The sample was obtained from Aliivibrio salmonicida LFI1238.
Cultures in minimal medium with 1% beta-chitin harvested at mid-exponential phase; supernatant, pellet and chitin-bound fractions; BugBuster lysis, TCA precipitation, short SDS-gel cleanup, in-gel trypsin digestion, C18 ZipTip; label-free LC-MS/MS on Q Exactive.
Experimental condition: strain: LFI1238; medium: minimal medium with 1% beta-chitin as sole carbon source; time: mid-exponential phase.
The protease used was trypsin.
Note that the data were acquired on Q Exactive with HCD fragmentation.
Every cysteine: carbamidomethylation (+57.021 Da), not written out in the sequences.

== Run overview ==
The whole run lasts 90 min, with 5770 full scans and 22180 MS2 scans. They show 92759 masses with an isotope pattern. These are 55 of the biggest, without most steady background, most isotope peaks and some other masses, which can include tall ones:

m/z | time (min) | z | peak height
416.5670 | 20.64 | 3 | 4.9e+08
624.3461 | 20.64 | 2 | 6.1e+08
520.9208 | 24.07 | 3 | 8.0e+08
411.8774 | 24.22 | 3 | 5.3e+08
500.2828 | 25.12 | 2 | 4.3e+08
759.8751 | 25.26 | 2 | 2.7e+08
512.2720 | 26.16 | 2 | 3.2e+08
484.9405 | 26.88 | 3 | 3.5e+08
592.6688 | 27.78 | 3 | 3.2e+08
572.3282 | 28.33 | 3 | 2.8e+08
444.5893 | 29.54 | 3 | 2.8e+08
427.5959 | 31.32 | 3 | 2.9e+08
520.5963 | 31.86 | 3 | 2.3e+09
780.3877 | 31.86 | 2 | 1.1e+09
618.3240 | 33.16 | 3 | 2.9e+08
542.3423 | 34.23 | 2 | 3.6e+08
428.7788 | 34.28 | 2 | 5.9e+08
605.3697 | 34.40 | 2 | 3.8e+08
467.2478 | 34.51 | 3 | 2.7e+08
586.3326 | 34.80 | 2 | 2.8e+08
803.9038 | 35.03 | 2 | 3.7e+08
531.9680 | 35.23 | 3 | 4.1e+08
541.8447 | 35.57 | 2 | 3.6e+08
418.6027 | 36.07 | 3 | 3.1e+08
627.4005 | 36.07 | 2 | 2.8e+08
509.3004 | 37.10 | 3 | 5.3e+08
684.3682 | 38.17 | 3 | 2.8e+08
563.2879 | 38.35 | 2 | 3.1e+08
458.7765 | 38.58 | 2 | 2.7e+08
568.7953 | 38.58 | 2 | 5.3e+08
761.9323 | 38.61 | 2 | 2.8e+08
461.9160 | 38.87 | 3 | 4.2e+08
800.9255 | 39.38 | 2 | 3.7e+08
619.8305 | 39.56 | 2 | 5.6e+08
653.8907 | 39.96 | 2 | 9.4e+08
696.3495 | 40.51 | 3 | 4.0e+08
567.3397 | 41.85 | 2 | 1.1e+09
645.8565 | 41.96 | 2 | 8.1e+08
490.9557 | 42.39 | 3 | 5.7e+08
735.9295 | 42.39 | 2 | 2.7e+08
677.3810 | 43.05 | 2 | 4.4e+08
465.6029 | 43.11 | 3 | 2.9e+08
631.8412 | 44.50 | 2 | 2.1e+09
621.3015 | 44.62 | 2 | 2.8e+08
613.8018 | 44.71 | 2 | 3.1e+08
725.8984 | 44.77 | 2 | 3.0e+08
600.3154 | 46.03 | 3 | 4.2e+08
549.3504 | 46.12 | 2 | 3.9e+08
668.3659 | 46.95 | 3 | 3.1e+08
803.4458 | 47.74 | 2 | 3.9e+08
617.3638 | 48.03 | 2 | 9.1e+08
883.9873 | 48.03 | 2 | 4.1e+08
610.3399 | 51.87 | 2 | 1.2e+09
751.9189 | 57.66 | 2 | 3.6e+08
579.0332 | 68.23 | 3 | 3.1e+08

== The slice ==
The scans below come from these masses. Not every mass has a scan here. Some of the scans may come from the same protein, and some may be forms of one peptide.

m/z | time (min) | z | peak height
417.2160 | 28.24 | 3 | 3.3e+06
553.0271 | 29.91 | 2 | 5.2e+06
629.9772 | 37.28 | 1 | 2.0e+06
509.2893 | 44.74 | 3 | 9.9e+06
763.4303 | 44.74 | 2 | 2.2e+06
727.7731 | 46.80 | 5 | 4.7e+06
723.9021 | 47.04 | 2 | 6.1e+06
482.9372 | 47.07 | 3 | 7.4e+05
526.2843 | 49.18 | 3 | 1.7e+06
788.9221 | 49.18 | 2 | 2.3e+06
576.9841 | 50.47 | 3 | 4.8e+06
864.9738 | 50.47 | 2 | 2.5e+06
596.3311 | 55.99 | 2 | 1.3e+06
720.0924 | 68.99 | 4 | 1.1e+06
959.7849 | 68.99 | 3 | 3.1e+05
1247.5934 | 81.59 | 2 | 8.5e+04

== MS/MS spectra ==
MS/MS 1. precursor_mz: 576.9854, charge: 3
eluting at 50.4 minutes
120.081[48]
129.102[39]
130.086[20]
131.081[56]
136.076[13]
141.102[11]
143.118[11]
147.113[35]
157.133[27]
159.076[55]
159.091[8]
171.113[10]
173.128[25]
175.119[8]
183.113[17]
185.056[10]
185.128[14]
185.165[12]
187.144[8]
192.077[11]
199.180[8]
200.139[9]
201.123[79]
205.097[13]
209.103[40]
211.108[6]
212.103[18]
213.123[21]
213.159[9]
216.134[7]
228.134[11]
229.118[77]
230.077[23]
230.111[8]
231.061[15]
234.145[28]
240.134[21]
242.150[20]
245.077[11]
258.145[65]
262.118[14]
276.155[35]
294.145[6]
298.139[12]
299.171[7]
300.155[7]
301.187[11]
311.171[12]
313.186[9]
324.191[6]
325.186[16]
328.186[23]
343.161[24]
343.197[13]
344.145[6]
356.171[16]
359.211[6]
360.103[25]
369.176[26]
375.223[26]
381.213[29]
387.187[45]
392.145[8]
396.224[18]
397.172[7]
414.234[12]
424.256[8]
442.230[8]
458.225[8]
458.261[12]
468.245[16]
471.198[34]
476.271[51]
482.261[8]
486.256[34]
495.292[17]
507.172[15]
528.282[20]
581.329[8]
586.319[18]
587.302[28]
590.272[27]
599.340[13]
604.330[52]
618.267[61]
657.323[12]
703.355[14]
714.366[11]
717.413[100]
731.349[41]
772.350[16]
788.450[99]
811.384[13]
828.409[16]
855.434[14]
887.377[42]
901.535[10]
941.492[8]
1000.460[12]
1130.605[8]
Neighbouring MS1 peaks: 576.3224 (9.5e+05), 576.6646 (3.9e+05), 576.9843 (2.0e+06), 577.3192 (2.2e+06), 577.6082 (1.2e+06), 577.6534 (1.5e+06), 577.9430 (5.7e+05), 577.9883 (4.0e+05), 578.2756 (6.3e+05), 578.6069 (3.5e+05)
Likeliest peptide: SAVEVLDNLAIQTVEK (0.99)
From: Beta-hexosaminidase (nagZ, B6ERJ6)
Explained peaks:
147.113 y1
276.155 y2
375.223 y3
476.271 y4
604.330 y5
717.413 y6
359.211 y6++
788.450 y7
901.535 y8
1130.605 y10
159.076 b2
258.145 b3
387.187 b4
486.256 b5
599.340 b6
714.366 b7
828.409 b8
941.492 b9
129.102 y1-H2O
130.086 y1-NH3
458.261 y4-H2O
586.319 y5-H2O
587.302 y5-NH3
240.134 b3-H2O
369.176 b4-H2O
468.245 b5-H2O
581.329 b6-H2O
811.384 b8-NH3
131.081 a2
143.118 internal AV-CO
157.133 internal LA-CO
171.113 internal AV
173.128 internal TV-CO
183.113 internal TV-H2O
185.128 internal LA
185.165 internal VL-CO
200.139 internal NL-CO
201.123 internal TV
211.108 internal VE-H2O
212.103 internal QT-H2O
213.159 internal VL
228.134 internal NL
229.118 internal VE
230.077 internal DN
230.111 internal QT
242.150 internal IQ
299.171 internal NLA
300.155 internal AVE
313.186 internal AIQ
325.186 internal IQT-H2O
328.186 internal VEV
343.161 internal LDN
343.197 internal IQT
414.234 internal AIQT
442.230 internal VLDN
458.225 internal QTVE
Probable co-eluting peptide: AHFDFIIDDEFFSK [z=3] - b2 209.103, y2 234.145, b3 356.171, y3 381.213, b4 471.198, y4 528.282, b5 618.267, y5 657.323, b6 731.349, y6 772.350, y7 887.377, y8 1000.460

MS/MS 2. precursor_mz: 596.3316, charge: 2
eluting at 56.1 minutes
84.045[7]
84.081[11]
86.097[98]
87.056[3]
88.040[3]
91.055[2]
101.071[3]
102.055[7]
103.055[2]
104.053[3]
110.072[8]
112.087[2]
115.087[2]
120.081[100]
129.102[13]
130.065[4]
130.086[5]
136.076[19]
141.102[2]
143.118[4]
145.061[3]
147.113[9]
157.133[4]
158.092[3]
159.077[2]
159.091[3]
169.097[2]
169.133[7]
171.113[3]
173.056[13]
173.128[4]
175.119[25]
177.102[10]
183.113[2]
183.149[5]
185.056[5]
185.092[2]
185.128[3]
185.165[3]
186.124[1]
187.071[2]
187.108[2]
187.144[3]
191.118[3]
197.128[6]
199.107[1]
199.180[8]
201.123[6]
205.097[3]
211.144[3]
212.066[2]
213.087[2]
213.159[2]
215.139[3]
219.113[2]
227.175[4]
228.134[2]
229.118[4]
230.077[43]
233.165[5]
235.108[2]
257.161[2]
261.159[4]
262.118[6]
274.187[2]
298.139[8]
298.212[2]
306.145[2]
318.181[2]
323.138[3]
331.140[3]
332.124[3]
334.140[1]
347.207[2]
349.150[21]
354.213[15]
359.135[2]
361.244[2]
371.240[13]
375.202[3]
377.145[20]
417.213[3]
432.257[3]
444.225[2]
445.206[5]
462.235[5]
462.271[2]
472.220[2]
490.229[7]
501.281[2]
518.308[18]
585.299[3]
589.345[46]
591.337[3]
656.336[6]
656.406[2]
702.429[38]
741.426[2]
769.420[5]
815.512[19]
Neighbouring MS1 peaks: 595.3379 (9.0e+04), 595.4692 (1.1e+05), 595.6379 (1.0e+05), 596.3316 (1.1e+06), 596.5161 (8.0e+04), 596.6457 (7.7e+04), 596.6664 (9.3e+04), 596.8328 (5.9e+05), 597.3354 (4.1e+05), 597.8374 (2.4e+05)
Likeliest peptide: DGGFLIAFPVR (0.99)
From: Uncharacterized protein (VSAL_p320_30, B6ET71)
Explained peaks:
175.119 y1
274.187 y2
371.240 y3
518.308 y4
589.345 y5
702.429 y6
815.512 y7
173.056 b2
230.077 b3
377.145 b4
490.229 b5
158.092 y1-NH3
257.161 y2-NH3
354.213 y3-NH3
501.281 y4-NH3
212.066 b3-H2O
359.135 b4-H2O
472.220 b5-H2O
585.299 b6-H2O
656.336 b7-H2O
88.040 a1
145.061 a2
349.150 a4
462.235 a5
157.133 internal IA-CO
169.133 internal PV-CO
177.102 internal GF-CO
185.128 internal IA
191.118 internal AF-CO
197.128 internal PV
199.180 internal LI-CO
205.097 internal GF
219.113 internal AF
227.175 internal LI
233.165 internal FL-CO
261.159 internal FL
262.118 internal GGF
298.212 internal LIA
318.181 internal GFL
375.202 internal GGFL
86.097 immonium L/I
112.087 immonium R-NH3
120.081 immonium F

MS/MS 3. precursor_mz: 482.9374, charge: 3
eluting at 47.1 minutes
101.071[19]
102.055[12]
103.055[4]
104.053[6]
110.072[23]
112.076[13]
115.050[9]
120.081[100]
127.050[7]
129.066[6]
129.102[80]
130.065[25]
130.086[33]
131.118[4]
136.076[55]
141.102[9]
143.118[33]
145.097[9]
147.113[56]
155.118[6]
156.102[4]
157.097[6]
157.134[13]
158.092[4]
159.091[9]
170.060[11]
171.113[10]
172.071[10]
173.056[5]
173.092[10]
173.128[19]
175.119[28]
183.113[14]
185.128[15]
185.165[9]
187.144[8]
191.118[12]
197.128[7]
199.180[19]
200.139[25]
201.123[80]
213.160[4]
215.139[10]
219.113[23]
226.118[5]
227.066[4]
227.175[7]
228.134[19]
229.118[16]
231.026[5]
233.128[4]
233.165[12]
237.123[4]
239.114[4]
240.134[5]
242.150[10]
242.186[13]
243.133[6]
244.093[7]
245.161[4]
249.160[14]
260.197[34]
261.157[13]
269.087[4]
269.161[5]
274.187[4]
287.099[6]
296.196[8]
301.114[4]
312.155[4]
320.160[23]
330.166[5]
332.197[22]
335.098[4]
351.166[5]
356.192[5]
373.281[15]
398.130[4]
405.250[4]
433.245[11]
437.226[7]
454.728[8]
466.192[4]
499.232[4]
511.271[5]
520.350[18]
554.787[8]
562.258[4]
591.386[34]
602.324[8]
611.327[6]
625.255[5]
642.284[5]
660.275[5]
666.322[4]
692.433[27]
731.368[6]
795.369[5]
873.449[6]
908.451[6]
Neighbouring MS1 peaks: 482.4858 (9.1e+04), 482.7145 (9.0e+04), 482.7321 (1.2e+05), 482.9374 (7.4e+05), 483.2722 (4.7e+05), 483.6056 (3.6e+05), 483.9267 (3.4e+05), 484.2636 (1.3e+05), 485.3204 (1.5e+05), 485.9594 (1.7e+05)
Likeliest peptide: GGIQDGNLTAFLIK (0.99)
From: 3',5'-cyclic-nucleotide phosphodiesterase (VSAL_I1607, B6ELX2)
Explained peaks:
147.113 y1
260.197 y2
373.281 y3
187.144 y3++
520.350 y4
591.386 y5
296.196 y5++
692.433 y6
115.050 b2
228.134 b3
356.192 b4
642.284 b7
129.102 y1-H2O
130.086 y1-NH3
242.186 y2-H2O
625.255 b7-NH3
200.139 a3
287.099 internal DGN
301.114 internal QDG
320.160 internal TAF
332.197 internal AFL
433.245 internal LTAF
101.071 immonium Q
120.081 immonium F

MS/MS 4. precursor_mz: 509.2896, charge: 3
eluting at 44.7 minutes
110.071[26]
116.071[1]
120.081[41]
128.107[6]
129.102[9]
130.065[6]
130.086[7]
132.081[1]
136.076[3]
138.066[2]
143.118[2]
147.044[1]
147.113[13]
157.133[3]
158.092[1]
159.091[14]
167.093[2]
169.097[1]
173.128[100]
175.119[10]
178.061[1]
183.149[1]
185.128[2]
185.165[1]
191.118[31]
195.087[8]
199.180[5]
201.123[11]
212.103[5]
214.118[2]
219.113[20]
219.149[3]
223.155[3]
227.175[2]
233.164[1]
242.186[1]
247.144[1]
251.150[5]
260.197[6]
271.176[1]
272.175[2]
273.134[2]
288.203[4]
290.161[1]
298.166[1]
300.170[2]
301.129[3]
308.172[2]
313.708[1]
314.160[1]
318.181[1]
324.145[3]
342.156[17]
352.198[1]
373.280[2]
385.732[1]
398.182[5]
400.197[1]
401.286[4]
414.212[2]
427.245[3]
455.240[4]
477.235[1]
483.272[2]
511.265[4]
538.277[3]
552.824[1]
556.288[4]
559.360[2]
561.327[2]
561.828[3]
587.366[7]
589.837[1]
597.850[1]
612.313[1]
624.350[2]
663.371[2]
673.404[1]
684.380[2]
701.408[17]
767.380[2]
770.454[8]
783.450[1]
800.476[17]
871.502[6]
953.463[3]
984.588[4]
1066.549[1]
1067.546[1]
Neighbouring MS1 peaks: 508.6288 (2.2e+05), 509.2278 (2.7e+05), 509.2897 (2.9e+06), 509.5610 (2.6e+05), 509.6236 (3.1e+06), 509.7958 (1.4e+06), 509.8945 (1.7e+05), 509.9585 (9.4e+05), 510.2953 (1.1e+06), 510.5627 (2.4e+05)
Likeliest peptide: SLFGHLTPNWLIK (0.99)
From: 3',5'-cyclic-nucleotide phosphodiesterase (VSAL_I1607, B6ELX2)
Explained peaks:
147.113 y1
260.197 y2
373.280 y3
559.360 y4
673.404 y5
770.454 y6
385.732 y6++
871.502 y7
984.588 y8
561.327 y9++
589.837 y10++
663.371 y11++
201.123 b2
129.102 y1-H2O
130.086 y1-NH3
242.186 y2-H2O
173.128 a2
167.093 internal GH-CO
195.087 internal GH
199.180 internal LI-CO
212.103 internal PN
223.155 internal HL-CO
227.175 internal LI
251.150 internal HL
272.175 internal WL-CO
273.134 internal NW-CO
300.170 internal WL
301.129 internal NW
308.172 internal GHL
318.181 internal LFG
342.156 internal FGH
352.198 internal HLT
398.182 internal PNW
414.212 internal NWL
455.240 internal LFGH
511.265 internal PNWL
624.350 internal PNWLI
110.071 immonium H
120.081 immonium F
159.091 immonium W
561.828 y9++ 13C

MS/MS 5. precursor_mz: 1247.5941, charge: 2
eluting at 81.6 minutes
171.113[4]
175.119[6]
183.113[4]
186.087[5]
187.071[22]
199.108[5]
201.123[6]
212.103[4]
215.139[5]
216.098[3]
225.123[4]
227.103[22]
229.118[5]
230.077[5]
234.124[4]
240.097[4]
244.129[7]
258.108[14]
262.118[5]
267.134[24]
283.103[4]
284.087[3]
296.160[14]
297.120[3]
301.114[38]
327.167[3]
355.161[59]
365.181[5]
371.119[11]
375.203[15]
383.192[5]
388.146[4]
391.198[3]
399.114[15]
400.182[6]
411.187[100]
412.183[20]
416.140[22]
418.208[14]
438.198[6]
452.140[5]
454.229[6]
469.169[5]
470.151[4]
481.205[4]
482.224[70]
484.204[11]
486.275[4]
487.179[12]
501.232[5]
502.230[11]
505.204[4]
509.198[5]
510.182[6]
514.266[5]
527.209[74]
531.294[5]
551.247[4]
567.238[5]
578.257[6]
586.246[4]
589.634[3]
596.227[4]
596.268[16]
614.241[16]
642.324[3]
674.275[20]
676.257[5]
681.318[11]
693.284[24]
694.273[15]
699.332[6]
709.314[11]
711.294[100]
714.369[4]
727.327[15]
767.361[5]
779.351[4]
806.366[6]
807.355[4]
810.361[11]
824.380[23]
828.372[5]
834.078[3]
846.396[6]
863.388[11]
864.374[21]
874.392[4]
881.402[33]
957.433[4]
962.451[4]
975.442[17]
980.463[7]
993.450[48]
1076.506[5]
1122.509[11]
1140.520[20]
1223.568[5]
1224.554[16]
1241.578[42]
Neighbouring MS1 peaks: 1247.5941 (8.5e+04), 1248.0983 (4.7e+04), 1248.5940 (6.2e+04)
Likeliest peptide: [Gln->pyro-Glu]-QLADANDLGVNFIFPEQGDSLTF (0.99)
From: 3',5'-cyclic-nucleotide phosphodiesterase (VSAL_I1607, B6ELX2)
Explained peaks:
267.134 y2
767.361 y7
993.450 y9
1140.520 y10
225.123 b2
296.160 b3
411.187 b4
482.224 b5
596.268 b6
711.294 b7
824.380 b8
881.402 b9
980.463 b10
1241.578 b12
975.442 y9-H2O
1122.509 y10-H2O
578.257 b6-H2O
693.284 b7-H2O
694.273 b7-NH3
806.366 b8-H2O
807.355 b8-NH3
863.388 b9-H2O
864.374 b9-NH3
962.451 b10-H2O
1076.506 b11-H2O
1223.568 b12-H2O
1224.554 b12-NH3
383.192 a4
454.229 a5
171.113 internal LG
183.113 internal SL-H2O
186.087 internal AN
187.071 internal AD
199.108 internal PE-CO
201.123 internal SL
215.139 internal LT
227.103 internal PE
229.118 internal DL
230.077 internal ND
234.124 internal NF-CO
240.097 internal EQ-H2O
258.108 internal EQ
262.118 internal NF
301.114 internal DAN
355.161 internal PEQ
375.203 internal NFI
388.146 internal QGDS
400.182 internal NDLG
412.183 internal PEQG
416.140 internal DAND
418.208 internal GVNF
502.230 internal FPEQ
527.209 internal PEQGD
614.241 internal PEQGDS

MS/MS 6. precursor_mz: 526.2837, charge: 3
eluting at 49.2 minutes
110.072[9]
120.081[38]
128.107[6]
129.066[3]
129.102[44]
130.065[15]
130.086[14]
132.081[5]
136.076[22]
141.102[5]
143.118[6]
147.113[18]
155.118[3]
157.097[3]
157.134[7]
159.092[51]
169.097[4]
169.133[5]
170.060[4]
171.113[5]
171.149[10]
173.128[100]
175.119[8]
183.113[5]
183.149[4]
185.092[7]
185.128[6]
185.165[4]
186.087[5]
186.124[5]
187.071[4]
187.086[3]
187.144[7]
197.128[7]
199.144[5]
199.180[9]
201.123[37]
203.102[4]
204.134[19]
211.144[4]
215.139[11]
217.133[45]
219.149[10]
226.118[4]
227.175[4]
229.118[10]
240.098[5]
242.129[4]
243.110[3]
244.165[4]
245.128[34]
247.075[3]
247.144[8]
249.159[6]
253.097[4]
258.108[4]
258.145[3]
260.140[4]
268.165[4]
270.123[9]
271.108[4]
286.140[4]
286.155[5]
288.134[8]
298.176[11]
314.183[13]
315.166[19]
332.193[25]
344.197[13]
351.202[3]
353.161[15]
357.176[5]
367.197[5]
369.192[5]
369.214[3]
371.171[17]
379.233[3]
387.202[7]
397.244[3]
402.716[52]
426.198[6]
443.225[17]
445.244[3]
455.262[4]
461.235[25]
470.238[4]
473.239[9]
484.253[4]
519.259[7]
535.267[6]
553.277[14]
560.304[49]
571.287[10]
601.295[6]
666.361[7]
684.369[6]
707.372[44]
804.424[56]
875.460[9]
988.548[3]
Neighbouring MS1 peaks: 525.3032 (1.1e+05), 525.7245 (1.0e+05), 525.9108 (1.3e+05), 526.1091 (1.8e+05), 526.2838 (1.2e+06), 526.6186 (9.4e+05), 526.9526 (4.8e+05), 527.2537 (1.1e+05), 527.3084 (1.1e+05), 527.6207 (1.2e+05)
Likeliest peptide: TVWTTLAPFVEQGK (0.99)
From: 3',5'-cyclic-nucleotide phosphodiesterase (VSAL_I1607, B6ELX2)
Explained peaks:
147.113 y1
204.134 y2
332.193 y3
461.235 y4
560.304 y5
707.372 y6
804.424 y7
402.716 y7++
875.460 y8
988.548 y9
201.123 b2
387.202 b3
129.102 y1-H2O
130.086 y1-NH3
186.124 y2-H2O
314.183 y3-H2O
315.166 y3-NH3
443.225 y4-H2O
183.113 b2-H2O
369.192 b3-H2O
470.238 b4-H2O
571.287 b5-H2O
684.369 b6-H2O
173.128 a2
141.102 internal AP-CO
157.134 internal LA-CO
169.097 internal AP
185.092 internal TT-H2O
185.128 internal LA
186.087 internal QG
187.144 internal TL-CO
197.128 internal TL-H2O
203.102 internal TT
215.139 internal TL
217.133 internal PF-CO
219.149 internal FV-CO
229.118 internal VE
240.098 internal EQ-H2O
245.128 internal PF
247.144 internal FV
258.108 internal EQ
260.140 internal WT-CO
270.123 internal WT-H2O
286.155 internal VW
288.134 internal WT
344.197 internal PFV
357.176 internal VEQ
473.239 internal PFVE
601.295 internal PFVEQ
120.081 immonium F
159.092 immonium W

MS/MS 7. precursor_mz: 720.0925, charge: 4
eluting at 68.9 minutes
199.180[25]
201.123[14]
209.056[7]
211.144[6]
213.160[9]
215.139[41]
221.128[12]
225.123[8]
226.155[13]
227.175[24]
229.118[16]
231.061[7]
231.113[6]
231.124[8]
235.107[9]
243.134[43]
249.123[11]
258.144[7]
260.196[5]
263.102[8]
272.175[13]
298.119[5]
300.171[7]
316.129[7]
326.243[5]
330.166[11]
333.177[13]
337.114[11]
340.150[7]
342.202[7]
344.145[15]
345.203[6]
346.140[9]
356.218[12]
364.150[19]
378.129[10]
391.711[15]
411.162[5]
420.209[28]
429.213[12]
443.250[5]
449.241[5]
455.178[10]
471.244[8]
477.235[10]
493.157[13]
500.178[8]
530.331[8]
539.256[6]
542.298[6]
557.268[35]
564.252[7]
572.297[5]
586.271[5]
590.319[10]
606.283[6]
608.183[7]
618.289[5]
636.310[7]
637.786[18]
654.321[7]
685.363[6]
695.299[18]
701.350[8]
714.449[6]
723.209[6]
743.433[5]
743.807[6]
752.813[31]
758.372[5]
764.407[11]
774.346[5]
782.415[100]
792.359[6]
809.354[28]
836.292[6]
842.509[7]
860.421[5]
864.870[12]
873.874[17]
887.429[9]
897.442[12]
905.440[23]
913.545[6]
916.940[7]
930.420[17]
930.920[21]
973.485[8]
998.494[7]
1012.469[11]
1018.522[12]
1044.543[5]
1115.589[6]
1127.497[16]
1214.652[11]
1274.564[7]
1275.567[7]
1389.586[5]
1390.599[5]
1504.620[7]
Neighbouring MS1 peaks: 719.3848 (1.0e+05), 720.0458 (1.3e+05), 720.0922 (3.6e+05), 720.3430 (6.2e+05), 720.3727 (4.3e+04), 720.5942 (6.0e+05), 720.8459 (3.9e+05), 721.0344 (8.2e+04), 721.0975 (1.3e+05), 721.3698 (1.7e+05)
Likeliest peptide: FTDLLEWILELDDFDDDPKHSGEK (0.99)
From: Iron-sulfur cluster assembly protein (VSAL_I0723, B6EGY1)
Explained peaks:
333.177 y3
420.209 y4
557.268 y5
685.363 y6
782.415 y7
391.711 y7++
897.442 y8
1012.469 y9
1127.497 y10
564.252 y10++
1274.564 y11
637.786 y11++
1389.586 y12
695.299 y12++
1504.620 y13
752.813 y13++
809.354 y14++
873.874 y15++
930.420 y16++
249.123 b2
364.150 b3
477.235 b4
590.319 b5
905.440 b7
1018.522 b8
258.144 y2-H2O
539.256 y5-H2O
764.407 y7-H2O
743.807 y13-H2O++
864.870 y15-H2O++
231.113 b2-H2O
346.140 b3-H2O
701.350 b6-H2O
887.429 b7-H2O
221.128 a2
449.241 a4
199.180 internal LL-CO
201.123 internal DL-CO
215.139 internal LE-CO
225.123 internal LE-H2O
226.155 internal PK
227.175 internal LL
229.118 internal DL
231.061 internal DD
235.107 internal DF-CO
243.134 internal LE
263.102 internal DF
272.175 internal WI-CO
298.119 internal EW-H2O
300.171 internal WI
316.129 internal EW
330.166 internal TDL
342.202 internal DLL
344.145 internal LDD
356.218 internal LLE
378.129 internal DDF
411.162 internal HSGE
429.213 internal LEW
443.250 internal TDLL
471.244 internal DLLE
493.157 internal DDFD
542.298 internal LLEW
636.310 internal PKHSGE
930.920 y16++ 13C
1275.567 y11 13C
1390.599 y12 13C

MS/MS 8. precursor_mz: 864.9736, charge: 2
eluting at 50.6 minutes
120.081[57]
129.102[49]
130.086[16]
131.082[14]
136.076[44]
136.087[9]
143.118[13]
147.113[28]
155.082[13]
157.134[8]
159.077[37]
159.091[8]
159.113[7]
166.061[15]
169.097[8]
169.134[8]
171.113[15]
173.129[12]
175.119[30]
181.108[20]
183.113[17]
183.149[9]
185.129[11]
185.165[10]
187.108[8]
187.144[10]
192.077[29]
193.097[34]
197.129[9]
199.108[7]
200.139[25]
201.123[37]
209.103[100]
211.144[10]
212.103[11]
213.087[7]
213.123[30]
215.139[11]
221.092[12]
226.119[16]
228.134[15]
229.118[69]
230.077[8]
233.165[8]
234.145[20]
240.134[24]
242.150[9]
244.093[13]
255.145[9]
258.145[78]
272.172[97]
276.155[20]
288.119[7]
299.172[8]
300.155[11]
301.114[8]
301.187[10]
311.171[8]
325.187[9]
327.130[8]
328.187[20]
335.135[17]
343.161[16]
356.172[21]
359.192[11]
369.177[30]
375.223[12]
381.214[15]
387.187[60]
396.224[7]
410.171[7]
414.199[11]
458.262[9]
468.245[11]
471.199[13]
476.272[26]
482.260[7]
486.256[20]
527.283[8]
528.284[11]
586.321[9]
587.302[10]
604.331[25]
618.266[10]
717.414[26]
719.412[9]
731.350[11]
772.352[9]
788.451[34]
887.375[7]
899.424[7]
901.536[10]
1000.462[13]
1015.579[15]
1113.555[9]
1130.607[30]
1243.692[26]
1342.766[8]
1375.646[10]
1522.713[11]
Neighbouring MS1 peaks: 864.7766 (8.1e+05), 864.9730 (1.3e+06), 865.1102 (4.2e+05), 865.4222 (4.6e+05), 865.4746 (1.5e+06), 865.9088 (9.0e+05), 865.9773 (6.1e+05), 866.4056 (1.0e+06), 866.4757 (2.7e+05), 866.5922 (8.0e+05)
The same neutral mass as scan 1, at another charge and at about the same time. Shared peaks include that scan's y2, y3, y4, y5, y6, y7, y8 and y10.
Likeliest peptide: SAVEVLDNLAIQTVEK (0.99)
From: Beta-hexosaminidase (nagZ, B6ERJ6)
Explained peaks:
147.113 y1
276.155 y2
375.223 y3
476.272 y4
604.331 y5
717.414 y6
788.451 y7
901.536 y8
1015.579 y9
1130.607 y10
1243.692 y11
1342.766 y12
159.077 b2
258.145 b3
387.187 b4
486.256 b5
129.102 y1-H2O
130.086 y1-NH3
458.262 y4-H2O
586.321 y5-H2O
587.302 y5-NH3
240.134 b3-H2O
369.177 b4-H2O
468.245 b5-H2O
131.082 a2
359.192 a4
299.172 internal NLA
300.155 internal AVE
328.187 internal VEV
343.161 internal LDN
414.199 internal DNLA

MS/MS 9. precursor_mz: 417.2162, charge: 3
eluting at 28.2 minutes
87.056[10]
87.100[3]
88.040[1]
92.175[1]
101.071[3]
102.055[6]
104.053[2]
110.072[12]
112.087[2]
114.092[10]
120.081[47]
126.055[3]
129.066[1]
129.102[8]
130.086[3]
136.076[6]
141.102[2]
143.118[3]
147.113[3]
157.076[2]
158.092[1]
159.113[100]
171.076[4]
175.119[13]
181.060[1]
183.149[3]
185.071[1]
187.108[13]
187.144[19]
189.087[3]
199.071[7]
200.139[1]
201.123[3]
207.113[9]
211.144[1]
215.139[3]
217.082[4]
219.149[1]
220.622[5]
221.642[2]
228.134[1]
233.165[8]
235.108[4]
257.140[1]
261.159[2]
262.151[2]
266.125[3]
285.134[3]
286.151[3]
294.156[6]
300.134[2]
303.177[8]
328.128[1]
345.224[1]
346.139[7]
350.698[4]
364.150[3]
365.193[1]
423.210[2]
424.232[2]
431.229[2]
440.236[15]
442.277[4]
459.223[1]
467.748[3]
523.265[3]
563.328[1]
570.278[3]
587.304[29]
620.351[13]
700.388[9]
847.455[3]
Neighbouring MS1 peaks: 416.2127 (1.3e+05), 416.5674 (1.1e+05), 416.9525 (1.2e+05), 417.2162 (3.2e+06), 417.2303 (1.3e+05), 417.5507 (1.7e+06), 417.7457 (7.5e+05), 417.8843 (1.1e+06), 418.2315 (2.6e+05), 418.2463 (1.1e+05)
Likeliest peptide: SVESFIFHQR (0.99)
From: Response regulator (VSAL_II0363, B6EQY7)
Explained peaks:
175.119 y1
303.177 y2
440.236 y3
220.622 y3++
587.304 y4
294.156 y4++
700.388 y5
350.698 y5++
847.455 y6
424.232 y6++
467.748 y7++
187.108 b2
158.092 y1-NH3
286.151 y2-NH3
423.210 y3-NH3
570.278 y4-NH3
523.265 y8-H2O++
159.113 a2
189.087 internal ES-CO
199.071 internal ES-H2O
207.113 internal SF-CO
217.082 internal ES
233.165 internal FI-CO
235.108 internal SF
257.140 internal FH-CO
261.159 internal FI
266.125 internal HQ
285.134 internal FH
346.139 internal ESF-H2O
364.150 internal ESF
101.071 immonium Q
102.055 immonium E
110.072 immonium H
112.087 immonium R-NH3
120.081 immonium F

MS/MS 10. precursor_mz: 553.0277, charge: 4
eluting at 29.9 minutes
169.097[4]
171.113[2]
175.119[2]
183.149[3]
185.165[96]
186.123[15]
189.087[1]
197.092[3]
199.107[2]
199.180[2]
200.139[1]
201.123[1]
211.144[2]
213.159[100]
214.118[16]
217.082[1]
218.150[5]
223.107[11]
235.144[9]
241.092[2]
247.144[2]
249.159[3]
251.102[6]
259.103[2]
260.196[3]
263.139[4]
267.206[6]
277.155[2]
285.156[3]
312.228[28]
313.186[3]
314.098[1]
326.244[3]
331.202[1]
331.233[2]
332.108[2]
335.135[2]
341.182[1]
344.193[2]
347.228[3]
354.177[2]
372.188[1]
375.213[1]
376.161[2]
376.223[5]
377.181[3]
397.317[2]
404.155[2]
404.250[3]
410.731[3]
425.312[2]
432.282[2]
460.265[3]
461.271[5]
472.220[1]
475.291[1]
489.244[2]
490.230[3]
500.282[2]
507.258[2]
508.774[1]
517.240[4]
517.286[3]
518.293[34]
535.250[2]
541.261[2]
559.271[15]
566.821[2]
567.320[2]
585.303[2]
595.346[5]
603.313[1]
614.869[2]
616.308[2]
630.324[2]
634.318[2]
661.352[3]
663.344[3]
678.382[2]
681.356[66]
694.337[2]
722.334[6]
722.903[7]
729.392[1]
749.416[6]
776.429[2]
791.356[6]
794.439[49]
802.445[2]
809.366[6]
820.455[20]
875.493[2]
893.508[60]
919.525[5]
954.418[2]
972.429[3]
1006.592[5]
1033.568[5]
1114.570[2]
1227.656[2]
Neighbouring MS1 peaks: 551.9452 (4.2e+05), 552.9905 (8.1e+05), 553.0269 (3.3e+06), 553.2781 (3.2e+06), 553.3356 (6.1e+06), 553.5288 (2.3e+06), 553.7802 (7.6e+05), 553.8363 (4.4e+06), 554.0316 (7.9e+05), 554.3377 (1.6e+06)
Likeliest peptide: unknown
Some peaks fit a peptide that may have been co-isolated: VLVIYGGGSIK [z=2] - b2 213.159, y2 260.196, b3 312.228, y3 347.228, y4 404.250, b4 425.312, y5 461.271, y6 518.293, y7 681.356, y8 794.439, y9 893.508, y10 1006.592

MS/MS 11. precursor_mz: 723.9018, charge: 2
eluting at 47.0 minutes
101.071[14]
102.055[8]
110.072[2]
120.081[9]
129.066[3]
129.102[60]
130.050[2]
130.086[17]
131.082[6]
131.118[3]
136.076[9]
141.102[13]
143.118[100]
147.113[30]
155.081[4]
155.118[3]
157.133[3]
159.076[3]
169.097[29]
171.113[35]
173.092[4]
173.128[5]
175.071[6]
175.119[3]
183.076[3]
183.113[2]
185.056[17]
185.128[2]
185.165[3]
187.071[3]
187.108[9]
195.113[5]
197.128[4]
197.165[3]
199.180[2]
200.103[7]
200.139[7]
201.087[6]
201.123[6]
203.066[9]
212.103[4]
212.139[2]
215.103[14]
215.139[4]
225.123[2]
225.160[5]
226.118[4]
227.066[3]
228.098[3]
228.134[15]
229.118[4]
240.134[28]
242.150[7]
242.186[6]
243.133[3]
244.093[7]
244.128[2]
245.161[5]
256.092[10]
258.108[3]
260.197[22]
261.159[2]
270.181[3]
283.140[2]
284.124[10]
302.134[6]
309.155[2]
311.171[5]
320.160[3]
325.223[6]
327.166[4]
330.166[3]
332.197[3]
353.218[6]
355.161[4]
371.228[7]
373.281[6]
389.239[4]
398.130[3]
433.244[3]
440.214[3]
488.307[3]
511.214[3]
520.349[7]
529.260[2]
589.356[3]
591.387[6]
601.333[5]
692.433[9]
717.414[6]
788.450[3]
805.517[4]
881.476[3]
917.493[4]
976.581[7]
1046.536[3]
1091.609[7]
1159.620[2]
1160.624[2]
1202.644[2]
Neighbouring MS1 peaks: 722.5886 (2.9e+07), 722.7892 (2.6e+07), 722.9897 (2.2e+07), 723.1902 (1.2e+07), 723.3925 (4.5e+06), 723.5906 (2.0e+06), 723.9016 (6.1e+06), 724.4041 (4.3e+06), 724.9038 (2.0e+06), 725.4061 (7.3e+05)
Same neutral mass as scan 3, at another charge and at about the same time. Recurring here: that scan's b3, y1, y2, y3, y4, y5 and y6.
Likeliest peptide: GGIQDGNLTAFLIK (0.99)
From: 3',5'-cyclic-nucleotide phosphodiesterase (VSAL_I1607, B6ELX2)
Explained peaks:
147.113 y1
260.197 y2
373.281 y3
520.349 y4
591.387 y5
692.433 y6
805.517 y7
976.581 y9
1091.609 y10
228.134 b3
129.102 y1-H2O
130.086 y1-NH3
242.186 y2-H2O
1202.644 y11-NH3
601.333 y11-H2O++
511.214 b6-NH3
200.139 a3
101.071 immonium Q
120.081 immonium F

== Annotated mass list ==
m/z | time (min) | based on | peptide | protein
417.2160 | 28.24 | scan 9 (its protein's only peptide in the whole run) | SVESFIFHQR | Response regulator (B6EQY7) (rests on one peptide)
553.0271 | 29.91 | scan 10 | unknown | -
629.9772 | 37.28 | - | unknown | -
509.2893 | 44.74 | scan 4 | SLFGHLTPNWLIK | 3',5'-cyclic-nucleotide phosphodiesterase (B6ELX2)
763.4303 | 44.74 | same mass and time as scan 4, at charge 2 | SLFGHLTPNWLIK | 3',5'-cyclic-nucleotide phosphodiesterase (B6ELX2)
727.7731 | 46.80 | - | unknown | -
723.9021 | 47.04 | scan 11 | GGIQDGNLTAFLIK | 3',5'-cyclic-nucleotide phosphodiesterase (B6ELX2)
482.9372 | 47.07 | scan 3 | GGIQDGNLTAFLIK | 3',5'-cyclic-nucleotide phosphodiesterase (B6ELX2)
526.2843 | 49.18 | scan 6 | TVWTTLAPFVEQGK | 3',5'-cyclic-nucleotide phosphodiesterase (B6ELX2)
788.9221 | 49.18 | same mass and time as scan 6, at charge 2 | TVWTTLAPFVEQGK | 3',5'-cyclic-nucleotide phosphodiesterase (B6ELX2)
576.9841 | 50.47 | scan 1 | SAVEVLDNLAIQTVEK | nagZ
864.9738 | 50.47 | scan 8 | SAVEVLDNLAIQTVEK | nagZ
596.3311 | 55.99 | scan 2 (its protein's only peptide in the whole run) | DGGFLIAFPVR | Uncharacterized protein (B6ET71) (rests on one peptide)
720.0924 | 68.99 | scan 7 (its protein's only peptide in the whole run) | FTDLLEWILELDDFDDDPKHSGEK | Iron-sulfur cluster assembly protein (B6EGY1) (rests on one peptide)
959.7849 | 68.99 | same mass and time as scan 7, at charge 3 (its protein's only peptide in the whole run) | FTDLLEWILELDDFDDDPKHSGEK | Iron-sulfur cluster assembly protein (B6EGY1) (rests on one peptide)
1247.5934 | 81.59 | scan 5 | [Gln->pyro-Glu]-QLADANDLGVNFIFPEQGDSLTF | 3',5'-cyclic-nucleotide phosphodiesterase (B6ELX2)

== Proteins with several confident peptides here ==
- Scans 3, 4, 5, 6 and 11: 4 peptides of 3',5'-cyclic-nucleotide phosphodiesterase (VSAL_I1607, B6ELX2). These scans cover residues 34-47, 224-237, 255-267 and 308-330 of its 330 residues.